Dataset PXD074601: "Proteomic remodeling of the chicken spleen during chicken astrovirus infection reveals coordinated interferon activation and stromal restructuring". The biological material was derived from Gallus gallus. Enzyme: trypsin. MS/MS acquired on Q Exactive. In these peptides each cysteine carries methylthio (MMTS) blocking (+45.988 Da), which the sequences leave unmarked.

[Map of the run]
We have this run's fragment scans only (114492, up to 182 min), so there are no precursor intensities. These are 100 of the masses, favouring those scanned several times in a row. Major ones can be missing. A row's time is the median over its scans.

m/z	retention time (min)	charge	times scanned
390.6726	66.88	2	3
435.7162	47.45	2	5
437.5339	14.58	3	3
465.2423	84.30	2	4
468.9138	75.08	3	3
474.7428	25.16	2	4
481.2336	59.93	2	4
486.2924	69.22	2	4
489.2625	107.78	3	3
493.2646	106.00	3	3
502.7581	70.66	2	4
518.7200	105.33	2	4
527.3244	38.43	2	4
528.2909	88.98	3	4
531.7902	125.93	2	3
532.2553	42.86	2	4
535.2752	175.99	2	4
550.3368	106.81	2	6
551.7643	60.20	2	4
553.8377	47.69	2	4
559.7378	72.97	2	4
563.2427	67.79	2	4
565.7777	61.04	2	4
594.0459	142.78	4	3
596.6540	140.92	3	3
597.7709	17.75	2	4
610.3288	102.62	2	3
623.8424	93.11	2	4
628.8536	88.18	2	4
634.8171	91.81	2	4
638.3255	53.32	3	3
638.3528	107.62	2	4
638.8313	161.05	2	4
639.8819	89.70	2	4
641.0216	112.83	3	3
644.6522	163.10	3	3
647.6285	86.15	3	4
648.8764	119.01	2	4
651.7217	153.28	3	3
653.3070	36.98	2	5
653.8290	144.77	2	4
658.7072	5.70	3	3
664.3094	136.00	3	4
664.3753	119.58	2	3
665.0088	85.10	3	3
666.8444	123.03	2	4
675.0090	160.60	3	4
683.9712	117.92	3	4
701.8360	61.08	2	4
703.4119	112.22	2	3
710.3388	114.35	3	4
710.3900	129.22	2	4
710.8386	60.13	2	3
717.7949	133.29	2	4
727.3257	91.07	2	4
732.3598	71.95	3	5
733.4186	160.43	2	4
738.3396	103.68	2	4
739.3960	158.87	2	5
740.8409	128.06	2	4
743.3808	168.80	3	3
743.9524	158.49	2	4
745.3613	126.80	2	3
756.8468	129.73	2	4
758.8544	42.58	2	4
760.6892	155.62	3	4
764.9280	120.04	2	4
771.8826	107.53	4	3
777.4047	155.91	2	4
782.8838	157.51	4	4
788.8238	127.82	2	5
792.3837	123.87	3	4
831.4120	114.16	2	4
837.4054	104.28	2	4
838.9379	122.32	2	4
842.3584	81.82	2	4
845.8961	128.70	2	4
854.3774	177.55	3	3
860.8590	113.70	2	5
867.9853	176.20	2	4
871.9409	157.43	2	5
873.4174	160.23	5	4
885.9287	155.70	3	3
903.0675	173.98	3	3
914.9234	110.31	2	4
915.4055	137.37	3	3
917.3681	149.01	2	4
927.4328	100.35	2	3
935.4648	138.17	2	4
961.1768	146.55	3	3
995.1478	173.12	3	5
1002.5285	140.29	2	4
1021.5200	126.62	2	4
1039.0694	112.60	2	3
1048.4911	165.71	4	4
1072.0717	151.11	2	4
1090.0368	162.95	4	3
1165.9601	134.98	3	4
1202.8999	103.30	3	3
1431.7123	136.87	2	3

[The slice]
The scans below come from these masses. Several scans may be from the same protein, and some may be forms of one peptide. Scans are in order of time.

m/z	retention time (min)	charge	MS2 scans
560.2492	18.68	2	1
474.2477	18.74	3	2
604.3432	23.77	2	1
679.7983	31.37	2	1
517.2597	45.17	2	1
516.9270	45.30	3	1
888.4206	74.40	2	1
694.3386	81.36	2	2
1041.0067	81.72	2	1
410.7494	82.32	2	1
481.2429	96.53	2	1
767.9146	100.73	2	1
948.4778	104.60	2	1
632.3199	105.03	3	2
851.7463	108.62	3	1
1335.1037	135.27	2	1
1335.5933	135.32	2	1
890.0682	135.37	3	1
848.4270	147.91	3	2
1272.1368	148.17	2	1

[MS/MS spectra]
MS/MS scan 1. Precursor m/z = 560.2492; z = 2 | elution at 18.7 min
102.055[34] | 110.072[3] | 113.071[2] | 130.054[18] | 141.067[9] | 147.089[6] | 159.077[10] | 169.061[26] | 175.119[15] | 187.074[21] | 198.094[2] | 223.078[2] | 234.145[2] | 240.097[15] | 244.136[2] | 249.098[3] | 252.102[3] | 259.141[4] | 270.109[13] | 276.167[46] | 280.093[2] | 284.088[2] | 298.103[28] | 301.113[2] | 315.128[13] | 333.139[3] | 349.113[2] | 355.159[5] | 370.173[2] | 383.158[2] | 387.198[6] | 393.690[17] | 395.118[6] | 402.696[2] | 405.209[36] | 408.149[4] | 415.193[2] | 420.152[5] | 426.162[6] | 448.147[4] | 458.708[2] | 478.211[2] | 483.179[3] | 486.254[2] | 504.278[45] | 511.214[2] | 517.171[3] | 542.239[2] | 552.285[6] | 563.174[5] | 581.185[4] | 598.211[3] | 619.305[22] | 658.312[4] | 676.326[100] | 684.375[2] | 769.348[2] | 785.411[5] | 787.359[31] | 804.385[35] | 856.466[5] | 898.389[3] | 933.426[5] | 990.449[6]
Peak annotations: {"y1 +R": 175.12, "y2 +T": 276.17, "y3 +E": 405.21, "y4 +V": 504.28, "y5 +D": 619.31, "y6 +G": 676.33, "y7 +Q": 804.39, "y7(2+)": 402.70, "y8 +E": 933.43, "y9 +G": 990.45, "b2 +EG": 187.07, "y2-NH3": 259.14, "y3-H2O": 387.20, "y6-H2O": 658.31, "y7-NH3": 787.36, "y7-H2O(2+)": 393.69, "y8-NH3(2+)": 458.71, "b2-H2O": 169.06, "b3-H2O": 298.10, "b4-H2O": 426.16, "b5-H2O": 483.18, "b6-H2O": 598.21, "a1": 102.06, "a2": 159.08, "QGD internal": 301.11, "GEQ internal": 315.13}
Top hit: EGEQGDVETR (0.99)

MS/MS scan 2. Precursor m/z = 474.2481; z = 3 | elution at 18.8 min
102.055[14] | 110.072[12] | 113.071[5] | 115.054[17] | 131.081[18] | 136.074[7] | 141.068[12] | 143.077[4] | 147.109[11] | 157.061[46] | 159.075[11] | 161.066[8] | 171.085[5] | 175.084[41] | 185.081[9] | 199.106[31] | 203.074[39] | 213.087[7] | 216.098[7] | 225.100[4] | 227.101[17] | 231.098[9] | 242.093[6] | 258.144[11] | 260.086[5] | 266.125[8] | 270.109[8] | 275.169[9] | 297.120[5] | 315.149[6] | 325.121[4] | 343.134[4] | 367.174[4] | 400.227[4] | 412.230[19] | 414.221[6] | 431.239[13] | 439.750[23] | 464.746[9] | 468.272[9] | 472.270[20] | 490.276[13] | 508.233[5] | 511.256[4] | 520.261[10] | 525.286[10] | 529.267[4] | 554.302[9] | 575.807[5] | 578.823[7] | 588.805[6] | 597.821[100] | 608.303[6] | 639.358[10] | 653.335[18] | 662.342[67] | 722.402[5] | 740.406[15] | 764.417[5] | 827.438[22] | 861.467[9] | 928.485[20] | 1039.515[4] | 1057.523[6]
Peak annotations: {"y3 +PQR": 400.23, "y7(2+)": 439.75, "y8(2+) +T": 490.28, "y9(2+) +Q": 554.30, "y10(2+) +S": 597.82, "y11(2+) +E": 662.34, "b2 +PE": 227.10, "b9(2+)": 511.26, "y6-NH3": 764.42, "y7-NH3": 861.47, "y7-NH3(2+)": 431.24, "y10-H2O(2+)": 588.81, "y11-H2O(2+)": 653.34, "a2": 199.11, "E immonium": 102.06}
Top hit: PESQTPPQRPQR (0.99)

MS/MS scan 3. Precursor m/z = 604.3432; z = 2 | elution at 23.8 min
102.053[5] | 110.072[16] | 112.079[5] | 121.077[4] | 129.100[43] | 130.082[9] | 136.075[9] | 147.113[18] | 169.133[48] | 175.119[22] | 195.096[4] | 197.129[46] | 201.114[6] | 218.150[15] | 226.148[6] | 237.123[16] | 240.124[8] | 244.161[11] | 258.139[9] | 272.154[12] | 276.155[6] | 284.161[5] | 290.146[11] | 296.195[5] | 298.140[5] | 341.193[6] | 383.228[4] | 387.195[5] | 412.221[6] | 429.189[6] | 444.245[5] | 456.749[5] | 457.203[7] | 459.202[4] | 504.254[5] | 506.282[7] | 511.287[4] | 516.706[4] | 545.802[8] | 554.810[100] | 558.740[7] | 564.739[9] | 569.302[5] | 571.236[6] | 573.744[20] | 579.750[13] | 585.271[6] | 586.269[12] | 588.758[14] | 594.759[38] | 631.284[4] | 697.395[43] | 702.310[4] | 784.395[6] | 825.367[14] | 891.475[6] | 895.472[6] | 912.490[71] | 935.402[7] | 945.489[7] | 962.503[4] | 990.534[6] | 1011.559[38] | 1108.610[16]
Peak annotations: {"y1 +K": 147.11, "y2 +A": 218.15, "y4 +PE": 444.25, "y6 +PR": 697.40, "y8 +SQ": 912.49, "y8(2+)": 456.75, "y9 +V": 1011.56, "y9(2+)": 506.28, "y10 +P": 1108.61, "y10(2+)": 554.81, "b2 +VP": 197.13, "b3 +V": 296.20, "b4 +S": 383.23, "b5 +Q": 511.29, "b9": 990.53, "y10-H2O(2+)": 545.80, "a2": 169.13, "PVS internal": 284.16, "PEA internal": 298.14, "PVSQ internal": 412.22}
Top hit: VPVSQPRPEAK (0.99)

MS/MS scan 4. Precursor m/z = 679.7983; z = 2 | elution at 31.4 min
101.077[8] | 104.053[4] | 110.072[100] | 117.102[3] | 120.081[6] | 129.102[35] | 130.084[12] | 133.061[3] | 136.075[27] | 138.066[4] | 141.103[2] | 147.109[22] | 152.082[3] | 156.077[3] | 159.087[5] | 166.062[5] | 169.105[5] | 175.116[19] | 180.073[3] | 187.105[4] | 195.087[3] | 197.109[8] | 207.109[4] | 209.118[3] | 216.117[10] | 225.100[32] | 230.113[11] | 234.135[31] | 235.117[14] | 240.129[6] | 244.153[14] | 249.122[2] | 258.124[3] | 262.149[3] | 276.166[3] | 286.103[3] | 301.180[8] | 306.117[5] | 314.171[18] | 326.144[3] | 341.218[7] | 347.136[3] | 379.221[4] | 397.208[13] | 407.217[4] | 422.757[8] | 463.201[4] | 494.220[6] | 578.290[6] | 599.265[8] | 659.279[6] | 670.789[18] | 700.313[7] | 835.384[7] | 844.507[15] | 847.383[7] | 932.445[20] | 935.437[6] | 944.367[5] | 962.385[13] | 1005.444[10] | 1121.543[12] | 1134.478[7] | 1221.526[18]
Peak annotations: no assignments
Top hit: none found

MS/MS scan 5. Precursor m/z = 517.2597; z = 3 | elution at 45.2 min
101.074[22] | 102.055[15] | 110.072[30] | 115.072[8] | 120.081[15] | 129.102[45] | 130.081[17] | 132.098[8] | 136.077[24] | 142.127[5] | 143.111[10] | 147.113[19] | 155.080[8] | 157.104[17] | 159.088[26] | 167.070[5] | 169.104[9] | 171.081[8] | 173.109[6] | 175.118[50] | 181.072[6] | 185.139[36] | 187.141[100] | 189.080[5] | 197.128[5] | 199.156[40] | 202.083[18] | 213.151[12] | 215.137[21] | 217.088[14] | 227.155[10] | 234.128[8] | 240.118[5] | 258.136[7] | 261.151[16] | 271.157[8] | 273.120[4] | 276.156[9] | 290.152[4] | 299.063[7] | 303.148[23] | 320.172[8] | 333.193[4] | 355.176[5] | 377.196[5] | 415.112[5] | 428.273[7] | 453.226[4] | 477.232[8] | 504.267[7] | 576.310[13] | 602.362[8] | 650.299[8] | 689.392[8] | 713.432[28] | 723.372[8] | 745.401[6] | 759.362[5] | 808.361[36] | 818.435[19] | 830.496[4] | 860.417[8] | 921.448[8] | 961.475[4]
Peak annotations: {"y1 +K": 147.11, "y2 +N": 261.15, "y4 +SE": 477.23, "y5 +V": 576.31, "y6 +F": 723.37, "y7 +H": 860.42, "y8 +T": 961.48, "b2 +TL": 215.14, "y1-H2O": 129.10, "b2-H2O": 197.13, "a2": 187.14, "SNA internal": 273.12, "E immonium": 102.06, "H immonium": 110.07, "F immonium": 120.08}
Top hit: TLSNATTHFVSENK at M+1 (0.95)

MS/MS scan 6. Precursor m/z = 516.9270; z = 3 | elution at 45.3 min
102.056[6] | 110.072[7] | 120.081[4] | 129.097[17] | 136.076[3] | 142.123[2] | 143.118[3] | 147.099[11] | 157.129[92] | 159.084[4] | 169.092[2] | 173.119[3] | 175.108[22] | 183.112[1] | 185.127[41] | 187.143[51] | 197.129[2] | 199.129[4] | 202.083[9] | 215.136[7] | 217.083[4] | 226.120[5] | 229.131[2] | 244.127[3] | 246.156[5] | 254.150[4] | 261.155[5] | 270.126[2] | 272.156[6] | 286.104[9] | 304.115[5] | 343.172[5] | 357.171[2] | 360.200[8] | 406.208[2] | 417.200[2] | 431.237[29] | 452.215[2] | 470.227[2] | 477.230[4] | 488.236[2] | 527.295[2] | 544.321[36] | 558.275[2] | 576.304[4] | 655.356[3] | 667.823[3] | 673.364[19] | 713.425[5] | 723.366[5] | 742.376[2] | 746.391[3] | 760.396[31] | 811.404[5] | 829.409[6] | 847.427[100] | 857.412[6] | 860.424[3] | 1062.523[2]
Peak annotations: {"y2 +NK": 261.16, "y4 +SE": 477.23, "y5 +V": 576.30, "y6 +F": 723.37, "y7 +H": 860.42, "y9 +TT": 1062.52, "y12(2+) +SNA": 667.82, "b2 +TL": 215.14, "y2-NH3": 244.13, "y10-H2O(2+)": 558.28, "b2-H2O": 197.13, "b5-NH3": 470.23, "a2": 187.14, "E immonium": 102.06, "H immonium": 110.07, "F immonium": 120.08}
Top hit: TLSNATTHFVSENK (0.99)
Looks chimeric with: ALSSELANAR, charge 2, m/z 516.28; its peaks: b2 185.13, y2 246.16, y3 360.20, y4 431.24, b5 488.24, y5 544.32, y6 673.36, y7 760.40, y8 847.43

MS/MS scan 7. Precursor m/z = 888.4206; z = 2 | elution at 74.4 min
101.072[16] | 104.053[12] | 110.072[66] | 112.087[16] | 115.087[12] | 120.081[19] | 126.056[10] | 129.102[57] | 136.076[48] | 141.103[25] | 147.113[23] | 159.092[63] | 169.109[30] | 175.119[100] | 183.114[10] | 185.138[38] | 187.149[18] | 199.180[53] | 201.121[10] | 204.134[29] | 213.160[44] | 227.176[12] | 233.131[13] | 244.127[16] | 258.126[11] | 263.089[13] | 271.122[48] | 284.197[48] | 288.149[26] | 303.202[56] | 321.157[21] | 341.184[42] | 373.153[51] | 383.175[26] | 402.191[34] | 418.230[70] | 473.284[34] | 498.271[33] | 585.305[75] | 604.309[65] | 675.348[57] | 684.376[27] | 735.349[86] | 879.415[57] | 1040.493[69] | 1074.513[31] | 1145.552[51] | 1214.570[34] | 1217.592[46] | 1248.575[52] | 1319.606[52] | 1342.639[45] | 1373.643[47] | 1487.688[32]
Peak annotations: {"y1 +R": 175.12, "y5": 735.35, "y11": 1373.64, "y12 +N": 1487.69, "b2 +MR": 288.15, "b3 +N": 402.19, "b9": 1040.49, "y2-NH3": 321.16, "b2-NH3": 271.12, "p-NH3(2+)": 879.42, "Q immonium": 101.07, "M immonium": 104.05, "R-NH3 immonium": 112.09, "F immonium": 120.08, "Y immonium": 136.08}
Top hit: MRNPAIQNDFSYYR at M+1 (0.75)

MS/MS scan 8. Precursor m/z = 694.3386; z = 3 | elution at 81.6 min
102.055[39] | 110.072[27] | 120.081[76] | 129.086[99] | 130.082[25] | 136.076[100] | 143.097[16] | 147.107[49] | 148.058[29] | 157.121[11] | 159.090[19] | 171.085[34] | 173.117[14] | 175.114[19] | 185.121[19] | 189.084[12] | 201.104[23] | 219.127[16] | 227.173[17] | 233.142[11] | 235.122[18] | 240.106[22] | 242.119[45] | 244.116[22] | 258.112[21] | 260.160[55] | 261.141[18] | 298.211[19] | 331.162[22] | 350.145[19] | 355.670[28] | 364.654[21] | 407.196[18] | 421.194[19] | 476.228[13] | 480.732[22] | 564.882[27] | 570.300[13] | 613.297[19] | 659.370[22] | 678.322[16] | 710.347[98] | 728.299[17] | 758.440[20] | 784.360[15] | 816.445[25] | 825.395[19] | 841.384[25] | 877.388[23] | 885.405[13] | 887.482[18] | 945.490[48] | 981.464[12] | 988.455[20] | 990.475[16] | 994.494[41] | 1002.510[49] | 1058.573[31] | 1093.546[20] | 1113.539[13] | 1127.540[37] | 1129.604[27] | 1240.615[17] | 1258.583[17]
Peak annotations: {"y4": 476.23, "y5 +H": 613.30, "y6 +P": 710.35, "y6(2+)": 355.67, "y9 +GNL": 994.49, "y10 +V": 1093.55, "y11 +F": 1240.62, "b6": 728.30, "b6(2+)": 364.65, "b7 +L": 841.38, "b7(2+)": 421.19, "b8 +F": 988.46, "b11 +VGN": 1258.58, "PHD internal": 350.15, "PDSHQL internal": 678.32, "H immonium": 110.07, "F immonium": 120.08, "Y immonium": 136.08}
Top hit: YPDSHQLFVGNLPHDVDK (0.90)

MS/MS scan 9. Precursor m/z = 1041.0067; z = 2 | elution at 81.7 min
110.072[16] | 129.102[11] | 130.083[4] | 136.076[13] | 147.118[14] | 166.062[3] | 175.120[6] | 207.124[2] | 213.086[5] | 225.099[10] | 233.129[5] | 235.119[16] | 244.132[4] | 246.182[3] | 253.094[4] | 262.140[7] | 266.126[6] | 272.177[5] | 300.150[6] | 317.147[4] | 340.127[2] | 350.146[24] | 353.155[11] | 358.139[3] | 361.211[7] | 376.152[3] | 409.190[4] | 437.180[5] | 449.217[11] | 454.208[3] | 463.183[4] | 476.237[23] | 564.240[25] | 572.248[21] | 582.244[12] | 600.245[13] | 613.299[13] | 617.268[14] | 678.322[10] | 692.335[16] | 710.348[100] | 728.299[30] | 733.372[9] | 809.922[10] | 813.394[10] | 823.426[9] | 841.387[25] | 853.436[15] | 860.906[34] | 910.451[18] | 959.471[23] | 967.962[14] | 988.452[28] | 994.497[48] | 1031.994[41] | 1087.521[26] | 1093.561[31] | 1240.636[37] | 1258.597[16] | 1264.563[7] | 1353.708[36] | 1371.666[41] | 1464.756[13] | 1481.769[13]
The same neutral mass as scan 8, in a different charge state and at about the same time. The peaks in common include that scan's b8, b11, y4, y5, y6, y9, y10 and y11.
Peak annotations: {"y2 +DK": 262.14, "y3 +V": 361.21, "y4 +D": 476.24, "y5 +H": 613.30, "y6 +P": 710.35, "y7 +L": 823.43, "y9 +GN": 994.50, "y10 +V": 1093.56, "y11 +F": 1240.64, "y12 +L": 1353.71, "y13 +Q": 1481.77, "y14(2+) +H": 809.92, "y15(2+) +S": 853.44, "y17(2+) +PD": 959.47, "b3 +YPD": 376.15, "b4 +S": 463.18, "b5 +H": 600.25, "b6 +Q": 728.30, "b7 +L": 841.39, "b8 +F": 988.45, "b9 +V": 1087.52, "b11 +GN": 1258.60, "b12 +L": 1371.67, "b15(2+) +PHD": 860.91, "b16(2+) +V": 910.45, "b17(2+) +D": 967.96, "y1-H2O": 129.10, "y2-H2O": 244.13, "y6-H2O": 692.34, "y13-NH3": 1464.76, "b3-H2O": 358.14, "a2": 233.13, "a5": 572.25, "a7": 813.39, "p-H2O(2+)": 1031.99, "PH-CO internal": 207.12, "PD internal": 213.09, "SH internal": 225.10, "PH internal": 235.12, "HD internal": 253.09, "HQ internal": 266.13, "DSH internal": 340.13, "PHD internal": 350.15, "SHQ internal": 353.16, "PDSH internal": 437.18, "PHDV internal": 449.22, "PHDVD internal": 564.24, "PDSHQL internal": 678.32, "H immonium": 110.07, "Y immonium": 136.08}
Top hit: YPDSHQLFVGNLPHDVDK (0.99)

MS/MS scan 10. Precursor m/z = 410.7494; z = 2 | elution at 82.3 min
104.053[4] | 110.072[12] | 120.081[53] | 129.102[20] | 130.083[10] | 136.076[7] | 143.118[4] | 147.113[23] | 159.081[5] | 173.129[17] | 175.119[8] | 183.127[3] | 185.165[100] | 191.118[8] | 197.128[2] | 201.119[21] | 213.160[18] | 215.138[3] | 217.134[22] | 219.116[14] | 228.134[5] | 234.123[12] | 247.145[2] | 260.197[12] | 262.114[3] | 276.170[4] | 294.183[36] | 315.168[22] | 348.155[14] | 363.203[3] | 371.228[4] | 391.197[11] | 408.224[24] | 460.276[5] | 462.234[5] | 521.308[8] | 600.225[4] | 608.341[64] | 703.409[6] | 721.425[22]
Peak annotations: {"y1 +K": 147.11, "y2 +F": 294.18, "y3 +N": 408.22, "y4 +L": 521.31, "y5 +S": 608.34, "y6 +L": 721.43, "b2 +VL": 213.16, "y1-H2O": 129.10, "y2-H2O": 276.17, "y3-NH3": 391.20, "y6-H2O": 703.41, "a2": 185.17, "LN internal": 228.13, "SLN internal": 315.17, "SLNF internal": 462.23, "F immonium": 120.08}
Top hit: VLSLNFK (0.99)

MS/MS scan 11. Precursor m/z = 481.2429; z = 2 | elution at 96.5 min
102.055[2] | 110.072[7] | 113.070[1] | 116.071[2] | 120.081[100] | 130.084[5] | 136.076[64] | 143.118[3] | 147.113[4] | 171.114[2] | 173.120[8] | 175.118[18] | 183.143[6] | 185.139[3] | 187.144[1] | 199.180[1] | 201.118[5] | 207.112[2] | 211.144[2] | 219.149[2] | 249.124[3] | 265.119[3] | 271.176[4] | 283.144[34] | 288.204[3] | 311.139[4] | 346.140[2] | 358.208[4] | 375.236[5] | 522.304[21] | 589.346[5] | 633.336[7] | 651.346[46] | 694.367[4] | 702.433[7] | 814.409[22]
Peak annotations: {"y1 +R": 175.12, "y2 +L": 288.20, "y3 +S": 375.24, "y4 +F": 522.30, "y5 +E": 651.35, "y6 +Y": 814.41, "b2 +FY": 311.14, "y2-NH3": 271.18, "y3-NH3": 358.21, "y5-H2O": 633.34, "a2": 283.14, "E immonium": 102.06, "F immonium": 120.08, "Y immonium": 136.08}
Top hit: FYEFSLR (0.99)

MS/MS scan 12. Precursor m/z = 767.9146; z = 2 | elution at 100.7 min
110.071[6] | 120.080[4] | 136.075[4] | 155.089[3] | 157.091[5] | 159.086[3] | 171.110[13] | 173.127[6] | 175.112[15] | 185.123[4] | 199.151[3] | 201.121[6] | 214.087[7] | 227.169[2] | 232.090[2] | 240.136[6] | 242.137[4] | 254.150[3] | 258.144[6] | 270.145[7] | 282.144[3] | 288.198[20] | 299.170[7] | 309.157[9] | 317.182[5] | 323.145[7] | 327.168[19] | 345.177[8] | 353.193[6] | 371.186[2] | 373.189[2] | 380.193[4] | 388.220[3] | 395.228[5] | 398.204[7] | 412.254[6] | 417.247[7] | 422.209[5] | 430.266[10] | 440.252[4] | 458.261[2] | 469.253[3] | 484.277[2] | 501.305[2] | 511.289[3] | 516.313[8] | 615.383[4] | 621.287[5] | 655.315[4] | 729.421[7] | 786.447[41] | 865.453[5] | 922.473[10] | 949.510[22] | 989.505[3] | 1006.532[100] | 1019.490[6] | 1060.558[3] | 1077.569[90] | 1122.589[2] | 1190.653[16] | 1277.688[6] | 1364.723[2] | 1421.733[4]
Peak annotations: {"y3 +ELR": 417.25, "y4 +V": 516.31, "y5 +V": 615.38, "y6 +N": 729.42, "y7 +G": 786.45, "y8 +Y": 949.51, "y9 +G": 1006.53, "y10 +A": 1077.57, "y11 +L": 1190.65, "y12 +S": 1277.69, "y13 +S": 1364.72, "y14 +G": 1421.73, "b2 +LG": 171.11, "b3 +S": 258.14, "b4 +S": 345.18, "b5 +L": 458.26, "y9-NH3": 989.51, "b3-H2O": 240.14, "b4-H2O": 327.17, "b5-H2O": 440.25, "b6-H2O": 511.29, "a4": 317.18, "a5": 430.27, "SL-CO internal": 173.13, "SL internal": 201.12, "Y immonium": 136.08}
Top hit: LGSSLAGYGNVVELR (0.99)
Looks chimeric with: GQHVPGSPFQFTVGPLGEGGAHK, charge 3, m/z 768.72; its peaks: b3 323.15, y5 469.25, y7 655.32, y9 865.45, y10 922.47, y12 1122.59

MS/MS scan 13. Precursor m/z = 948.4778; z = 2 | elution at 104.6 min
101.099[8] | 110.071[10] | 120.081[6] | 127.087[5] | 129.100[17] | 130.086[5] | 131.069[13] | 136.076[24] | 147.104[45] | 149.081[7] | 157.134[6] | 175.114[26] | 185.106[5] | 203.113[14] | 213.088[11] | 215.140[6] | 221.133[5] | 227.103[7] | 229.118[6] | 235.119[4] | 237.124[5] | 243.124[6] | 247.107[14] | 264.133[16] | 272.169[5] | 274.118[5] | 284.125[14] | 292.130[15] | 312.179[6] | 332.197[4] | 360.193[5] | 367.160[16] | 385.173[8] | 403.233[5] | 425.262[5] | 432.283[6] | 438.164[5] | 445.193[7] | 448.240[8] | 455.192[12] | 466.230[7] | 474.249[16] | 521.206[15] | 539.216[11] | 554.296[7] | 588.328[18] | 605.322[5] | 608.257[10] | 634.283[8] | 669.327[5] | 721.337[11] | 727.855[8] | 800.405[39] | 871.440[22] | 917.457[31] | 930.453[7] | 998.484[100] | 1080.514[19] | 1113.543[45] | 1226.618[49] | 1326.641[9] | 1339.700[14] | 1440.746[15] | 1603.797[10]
Peak annotations: {"y2 +HR": 312.18, "y3 +L": 425.26, "y4 +Y": 588.33, "y6 +PD": 800.41, "y7 +A": 871.44, "y9 +NQ": 1113.54, "y10 +L": 1226.62, "y11 +L": 1339.70, "y12 +T": 1440.75, "y13 +Y": 1603.80, "b2 +QY": 292.13, "b3 +Y": 455.19, "b5 +TL": 669.33, "b2-H2O": 274.12, "b3-NH3": 438.16, "b4-NH3": 539.22, "a2": 264.13, "APD internal": 284.13, "H immonium": 110.07, "Y immonium": 136.08}
Top hit: QYYTLLNQAPDYLHR at M+1 (0.99)

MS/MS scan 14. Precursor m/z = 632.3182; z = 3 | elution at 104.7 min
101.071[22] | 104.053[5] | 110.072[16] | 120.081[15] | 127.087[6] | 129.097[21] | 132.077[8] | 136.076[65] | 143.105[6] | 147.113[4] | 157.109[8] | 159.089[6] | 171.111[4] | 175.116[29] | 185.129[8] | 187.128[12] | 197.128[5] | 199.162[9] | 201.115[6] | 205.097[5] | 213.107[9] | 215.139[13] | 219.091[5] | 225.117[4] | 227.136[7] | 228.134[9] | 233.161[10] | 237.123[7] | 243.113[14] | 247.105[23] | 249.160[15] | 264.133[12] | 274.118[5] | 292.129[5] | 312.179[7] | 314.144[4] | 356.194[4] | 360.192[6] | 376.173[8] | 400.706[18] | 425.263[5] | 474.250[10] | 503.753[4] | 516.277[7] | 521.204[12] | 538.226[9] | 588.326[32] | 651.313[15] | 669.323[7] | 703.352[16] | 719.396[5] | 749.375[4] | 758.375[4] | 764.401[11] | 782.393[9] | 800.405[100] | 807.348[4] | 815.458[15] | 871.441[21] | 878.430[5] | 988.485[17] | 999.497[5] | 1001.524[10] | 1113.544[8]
Peak annotations: {"y1 +R": 175.12, "y2 +H": 312.18, "y3 +L": 425.26, "y4 +Y": 588.33, "y5 +D": 703.35, "y6 +P": 800.41, "y6(2+)": 400.71, "y7 +A": 871.44, "y8 +Q": 999.50, "y9 +N": 1113.54, "b2 +QY": 292.13, "b5 +YTL": 669.32, "y1-H2O": 157.11, "b2-H2O": 274.12, "b4-H2O": 538.23, "b5-H2O": 651.31, "b6-H2O": 764.40, "a1": 101.07, "a2": 264.13, "TL-H2O internal": 197.13, "TL internal": 215.14, "LN internal": 228.13, "NQA internal": 314.14, "LNQ internal": 356.19, "H immonium": 110.07, "Y immonium": 136.08}
Top hit: QYYTLLNQAPDYLHR (0.99)

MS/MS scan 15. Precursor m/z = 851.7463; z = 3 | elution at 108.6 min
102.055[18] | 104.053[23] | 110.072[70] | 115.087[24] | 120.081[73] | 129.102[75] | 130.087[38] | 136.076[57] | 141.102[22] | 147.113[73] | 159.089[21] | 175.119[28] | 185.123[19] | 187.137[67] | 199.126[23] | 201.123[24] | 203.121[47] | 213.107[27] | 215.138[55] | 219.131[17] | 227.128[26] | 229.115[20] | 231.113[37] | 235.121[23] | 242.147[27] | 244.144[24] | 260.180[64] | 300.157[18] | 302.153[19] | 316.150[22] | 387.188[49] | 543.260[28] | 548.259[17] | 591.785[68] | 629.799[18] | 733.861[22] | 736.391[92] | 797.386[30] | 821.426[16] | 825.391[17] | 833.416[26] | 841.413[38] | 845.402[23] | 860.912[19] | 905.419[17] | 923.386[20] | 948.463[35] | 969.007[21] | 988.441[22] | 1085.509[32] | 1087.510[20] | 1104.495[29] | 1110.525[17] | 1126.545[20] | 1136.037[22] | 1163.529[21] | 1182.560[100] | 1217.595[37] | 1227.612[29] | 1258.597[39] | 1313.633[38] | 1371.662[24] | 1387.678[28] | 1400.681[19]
Peak annotations: {"y1 +K": 147.11, "y7": 833.42, "y8 +D": 948.46, "y9 +H": 1085.51, "y9(2+)": 543.26, "y10 +P": 1182.56, "y10(2+)": 591.79, "y13(2+) +GNL": 733.86, "b8": 988.44, "b9 +V": 1087.51, "b11 +GN": 1258.60, "b11(2+)": 629.80, "b12 +L": 1371.66, "b15(2+) +PHD": 860.91, "y1-H2O": 129.10, "y1-NH3": 130.09, "b10-H2O": 1126.55, "E immonium": 102.06, "H immonium": 110.07, "F immonium": 120.08, "Y immonium": 136.08}
Top hit: YPDSHQLFVGNLPHDIDESELK (0.90)

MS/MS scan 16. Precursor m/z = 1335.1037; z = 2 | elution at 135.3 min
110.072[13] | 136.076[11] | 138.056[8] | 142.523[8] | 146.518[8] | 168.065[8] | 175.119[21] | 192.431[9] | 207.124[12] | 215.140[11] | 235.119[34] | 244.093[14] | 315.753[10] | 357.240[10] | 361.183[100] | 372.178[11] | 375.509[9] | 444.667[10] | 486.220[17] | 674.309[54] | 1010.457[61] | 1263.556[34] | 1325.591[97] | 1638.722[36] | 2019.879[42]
Peak annotations: {"y1 +R": 175.12, "y3 +GE": 361.18, "y6 +PTD": 674.31, "y11": 1263.56, "y14 +FLD": 1638.72, "y17(2+) +PHF": 1010.46, "b3 +EIE": 372.18, "b4 +N": 486.22, "a2": 215.14, "p-H2O(2+)": 1325.59, "PH-CO internal": 207.12, "PH internal": 235.12, "EN internal": 244.09, "H immonium": 110.07, "Y immonium": 136.08}
Top hit: EIENYPHFFLDFENAQPTDGER at M+1 (0.90)

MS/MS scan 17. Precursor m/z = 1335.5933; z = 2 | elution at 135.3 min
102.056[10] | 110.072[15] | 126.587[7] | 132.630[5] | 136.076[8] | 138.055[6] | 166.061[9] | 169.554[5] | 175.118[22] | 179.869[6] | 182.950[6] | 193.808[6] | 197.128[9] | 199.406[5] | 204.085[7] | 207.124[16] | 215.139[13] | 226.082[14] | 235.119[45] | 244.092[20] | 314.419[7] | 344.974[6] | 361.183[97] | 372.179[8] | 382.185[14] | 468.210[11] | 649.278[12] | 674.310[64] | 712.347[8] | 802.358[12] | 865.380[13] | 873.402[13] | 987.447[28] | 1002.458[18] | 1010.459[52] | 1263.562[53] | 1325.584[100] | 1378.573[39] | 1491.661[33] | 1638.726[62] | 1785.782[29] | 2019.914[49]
Peak annotations: {"y1 +R": 175.12, "y3 +GE": 361.18, "y6 +PTD": 674.31, "y7 +Q": 802.36, "y8 +A": 873.40, "y9 +N": 987.45, "y11 +FE": 1263.56, "y12 +D": 1378.57, "y13 +L": 1491.66, "y14 +F": 1638.73, "y15 +F": 1785.78, "y17 +PH": 2019.91, "y17(2+)": 1010.46, "b3 +EIE": 372.18, "b5 +NY": 649.28, "b4-H2O": 468.21, "b7-H2O": 865.38, "a1": 102.06, "a2": 215.14, "p-H2O(2+)": 1325.58, "PH-CO internal": 207.12, "EN-H2O internal": 226.08, "PH internal": 235.12, "EN internal": 244.09, "PHF internal": 382.19, "H immonium": 110.07, "Y immonium": 136.08}
Top hit: EIENYPHFFLDFENAQPTDGER at M+2 (0.90)

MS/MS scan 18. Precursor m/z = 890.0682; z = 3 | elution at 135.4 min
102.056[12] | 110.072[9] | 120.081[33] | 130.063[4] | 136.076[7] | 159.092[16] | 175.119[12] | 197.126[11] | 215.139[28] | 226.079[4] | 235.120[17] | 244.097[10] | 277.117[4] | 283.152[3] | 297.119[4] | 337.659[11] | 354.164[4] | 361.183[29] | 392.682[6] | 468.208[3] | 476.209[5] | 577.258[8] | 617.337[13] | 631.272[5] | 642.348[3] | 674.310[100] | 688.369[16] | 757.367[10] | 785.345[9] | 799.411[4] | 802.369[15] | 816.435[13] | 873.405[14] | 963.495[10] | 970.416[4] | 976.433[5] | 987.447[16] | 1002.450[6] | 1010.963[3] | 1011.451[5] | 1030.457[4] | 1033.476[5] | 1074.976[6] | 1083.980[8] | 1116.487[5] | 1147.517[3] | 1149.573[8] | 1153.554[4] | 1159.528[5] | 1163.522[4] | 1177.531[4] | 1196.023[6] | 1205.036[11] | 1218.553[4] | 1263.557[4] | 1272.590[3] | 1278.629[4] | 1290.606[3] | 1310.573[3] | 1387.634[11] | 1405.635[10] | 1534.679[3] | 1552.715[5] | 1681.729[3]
Peak annotations: {"y1 +R": 175.12, "y3 +GE": 361.18, "y4 +D": 476.21, "y5 +T": 577.26, "y6 +P": 674.31, "y6(2+)": 337.66, "y7 +Q": 802.37, "y8 +A": 873.41, "y9 +N": 987.45, "y10 +E": 1116.49, "y11 +F": 1263.56, "b8": 1030.46, "b9 +F": 1177.53, "b10 +L": 1290.61, "b11 +D": 1405.64, "b12 +F": 1552.72, "y7-NH3": 785.35, "y7-H2O(2+)": 392.68, "y9-NH3": 970.42, "b3-H2O": 354.16, "b4-H2O": 468.21, "b5-H2O": 631.27, "b9-H2O": 1159.53, "b11-H2O": 1387.63, "a1": 102.06, "a2": 215.14, "PH internal": 235.12, "FE internal": 277.12, "PHFFLD internal": 757.37, "H immonium": 110.07, "F immonium": 120.08, "Y immonium": 136.08}
Top hit: EIENYPHFFLDFENAQPTDGER (0.99)

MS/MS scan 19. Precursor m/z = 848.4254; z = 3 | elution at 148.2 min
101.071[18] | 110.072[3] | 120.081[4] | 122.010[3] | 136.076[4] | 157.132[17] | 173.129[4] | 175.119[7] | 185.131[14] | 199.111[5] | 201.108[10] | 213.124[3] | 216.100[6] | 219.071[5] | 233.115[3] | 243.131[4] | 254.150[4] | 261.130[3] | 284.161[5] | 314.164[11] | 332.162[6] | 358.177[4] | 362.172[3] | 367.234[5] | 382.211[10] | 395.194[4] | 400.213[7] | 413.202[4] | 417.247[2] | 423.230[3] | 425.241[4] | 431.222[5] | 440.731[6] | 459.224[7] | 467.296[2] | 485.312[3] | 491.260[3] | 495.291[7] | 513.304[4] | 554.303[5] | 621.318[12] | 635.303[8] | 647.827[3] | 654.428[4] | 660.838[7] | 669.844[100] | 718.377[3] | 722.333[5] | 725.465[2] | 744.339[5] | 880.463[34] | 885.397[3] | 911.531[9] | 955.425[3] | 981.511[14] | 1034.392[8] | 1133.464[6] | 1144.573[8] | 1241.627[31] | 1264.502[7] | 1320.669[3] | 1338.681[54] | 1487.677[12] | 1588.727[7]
Peak annotations: {"y1 +R": 175.12, "y3 +LE": 417.25, "y4 +H": 554.30, "y7 +PTQ": 880.46, "y7(2+)": 440.73, "y8 +T": 981.51, "y8(2+)": 491.26, "y9 +Y": 1144.57, "y10 +P": 1241.63, "y10(2+)": 621.32, "y11 +P": 1338.68, "y11(2+)": 669.84, "y12 +C": 1487.68, "y12(2+)": 744.34, "y13 +T": 1588.73, "b2 +AL": 185.13, "b4 +QS": 400.21, "b5 +L": 513.30, "y11-H2O": 1320.67, "y11-H2O(2+)": 660.84, "b4-H2O": 382.21, "b5-H2O": 495.29, "a2": 157.13, "a5": 485.31, "PPY internal": 358.18, "PYT internal": 362.17, "PPYT internal": 459.22, "Q immonium": 101.07, "H immonium": 110.07, "Y immonium": 136.08}
Top hit: ALQSLLESLTCPPYTPTQHLER (0.99)

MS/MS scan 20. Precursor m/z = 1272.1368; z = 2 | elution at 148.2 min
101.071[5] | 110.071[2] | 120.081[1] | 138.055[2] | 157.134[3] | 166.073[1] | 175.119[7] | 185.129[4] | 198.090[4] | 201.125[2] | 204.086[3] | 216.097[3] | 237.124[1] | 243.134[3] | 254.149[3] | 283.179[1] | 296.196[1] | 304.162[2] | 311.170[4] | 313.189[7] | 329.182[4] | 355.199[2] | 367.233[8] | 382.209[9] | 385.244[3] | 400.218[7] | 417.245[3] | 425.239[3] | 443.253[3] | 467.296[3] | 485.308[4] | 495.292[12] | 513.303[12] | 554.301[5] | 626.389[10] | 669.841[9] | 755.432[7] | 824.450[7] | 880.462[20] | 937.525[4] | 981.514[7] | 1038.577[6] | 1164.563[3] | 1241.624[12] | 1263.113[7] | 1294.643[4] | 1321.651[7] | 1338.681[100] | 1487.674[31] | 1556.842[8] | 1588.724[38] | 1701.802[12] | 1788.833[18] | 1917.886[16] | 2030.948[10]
Same neutral mass as scan 19, at another charge and at about the same time. Shared peaks include scan 19's y4, y7, y8, y10, y11, y11(2+), y12 and y13.
Peak annotations: {"y1 +R": 175.12, "y2 +E": 304.16, "y3 +L": 417.25, "y4 +H": 554.30, "y7 +PTQ": 880.46, "y8 +T": 981.51, "y10 +PY": 1241.62, "y11 +P": 1338.68, "y11(2+)": 669.84, "y12 +C": 1487.67, "y13 +T": 1588.72, "y14 +L": 1701.80, "y15 +S": 1788.83, "y16 +E": 1917.89, "y17 +L": 2030.95, "b2 +AL": 185.13, "b3 +Q": 313.19, "b4 +S": 400.22, "b5 +L": 513.30, "b6 +L": 626.39, "b7 +E": 755.43, "y11-NH3": 1321.65, "b4-H2O": 382.21, "b5-H2O": 495.29, "b8-H2O": 824.45, "b9-H2O": 937.53, "b10-H2O": 1038.58, "a2": 157.13, "a5": 485.31, "p-H2O(2+)": 1263.11, "SL internal": 201.13, "QS internal": 216.10, "LE internal": 243.13, "LQS-H2O internal": 311.17, "LQS internal": 329.18, "SLLE internal": 443.25, "Q immonium": 101.07, "H immonium": 110.07}
Top hit: ALQSLLESLTCPPYTPTQHLER (0.99)

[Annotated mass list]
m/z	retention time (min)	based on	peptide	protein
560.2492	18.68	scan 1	EGEQGDVETR	Ras GTPase-activating protein-binding protein 1 (Q5ZMN1)
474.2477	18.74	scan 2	PESQTPPQRPQR	Ras GTPase-activating protein-binding protein 1 (Q5ZMN1)
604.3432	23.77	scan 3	VPVSQPRPEAK	Ras GTPase-activating protein-binding protein 1 (Q5ZMN1)
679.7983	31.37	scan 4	unknown	-
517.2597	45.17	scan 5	TLSNATTHFVSENK at M+1	CYRIA
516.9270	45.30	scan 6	TLSNATTHFVSENK	CYRIA
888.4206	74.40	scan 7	MRNPAIQNDFSYYR at M+1 (uncertain)	CYRIA, if the peptide is right
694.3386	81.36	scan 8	YPDSHQLFVGNLPHDVDK	Ras GTPase-activating protein-binding protein 1 (Q5ZMN1)
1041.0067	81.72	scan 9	YPDSHQLFVGNLPHDVDK	Ras GTPase-activating protein-binding protein 1 (Q5ZMN1)
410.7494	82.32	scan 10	VLSLNFK	Ras GTPase-activating protein-binding protein 1 (Q5ZMN1)
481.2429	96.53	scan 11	FYEFSLR	CYRIA
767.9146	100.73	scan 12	LGSSLAGYGNVVELR	Ras GTPase-activating protein-binding protein 1 (Q5ZMN1)
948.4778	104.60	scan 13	QYYTLLNQAPDYLHR at M+1	Ras GTPase-activating protein-binding protein 1 (Q5ZMN1)
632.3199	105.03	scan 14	QYYTLLNQAPDYLHR	Ras GTPase-activating protein-binding protein 1 (Q5ZMN1)
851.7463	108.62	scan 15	YPDSHQLFVGNLPHDIDESELK	a variant or close relative of Ras GTPase-activating protein-binding protein 1 (Q5ZMN1)
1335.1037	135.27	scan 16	EIENYPHFFLDFENAQPTDGER at M+1	CYRIA
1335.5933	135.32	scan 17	EIENYPHFFLDFENAQPTDGER at M+2	CYRIA
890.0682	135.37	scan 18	EIENYPHFFLDFENAQPTDGER	CYRIA
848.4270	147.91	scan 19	ALQSLLESLTCPPYTPTQHLER	CYRIA
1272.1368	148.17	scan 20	ALQSLLESLTCPPYTPTQHLER	CYRIA

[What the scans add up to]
- Scans 1, 2, 3, 8, 9, 10, 12, 13, 14 and 15: 8 peptides of Ras GTPase-activating protein-binding protein 1 (RCJMB04_1j5, Q5ZMN1) or of its close relatives.
- Scans 5, 6, 11, 16, 17, 18, 19 and 20: 4 peptides of CYFIP-related Rac1 interactor A (CYRIA, Q5ZI04). These scans cover residues 11-32, 92-98, 102-123 and 199-212 of its 323 residues. Scan 7 may belong here too.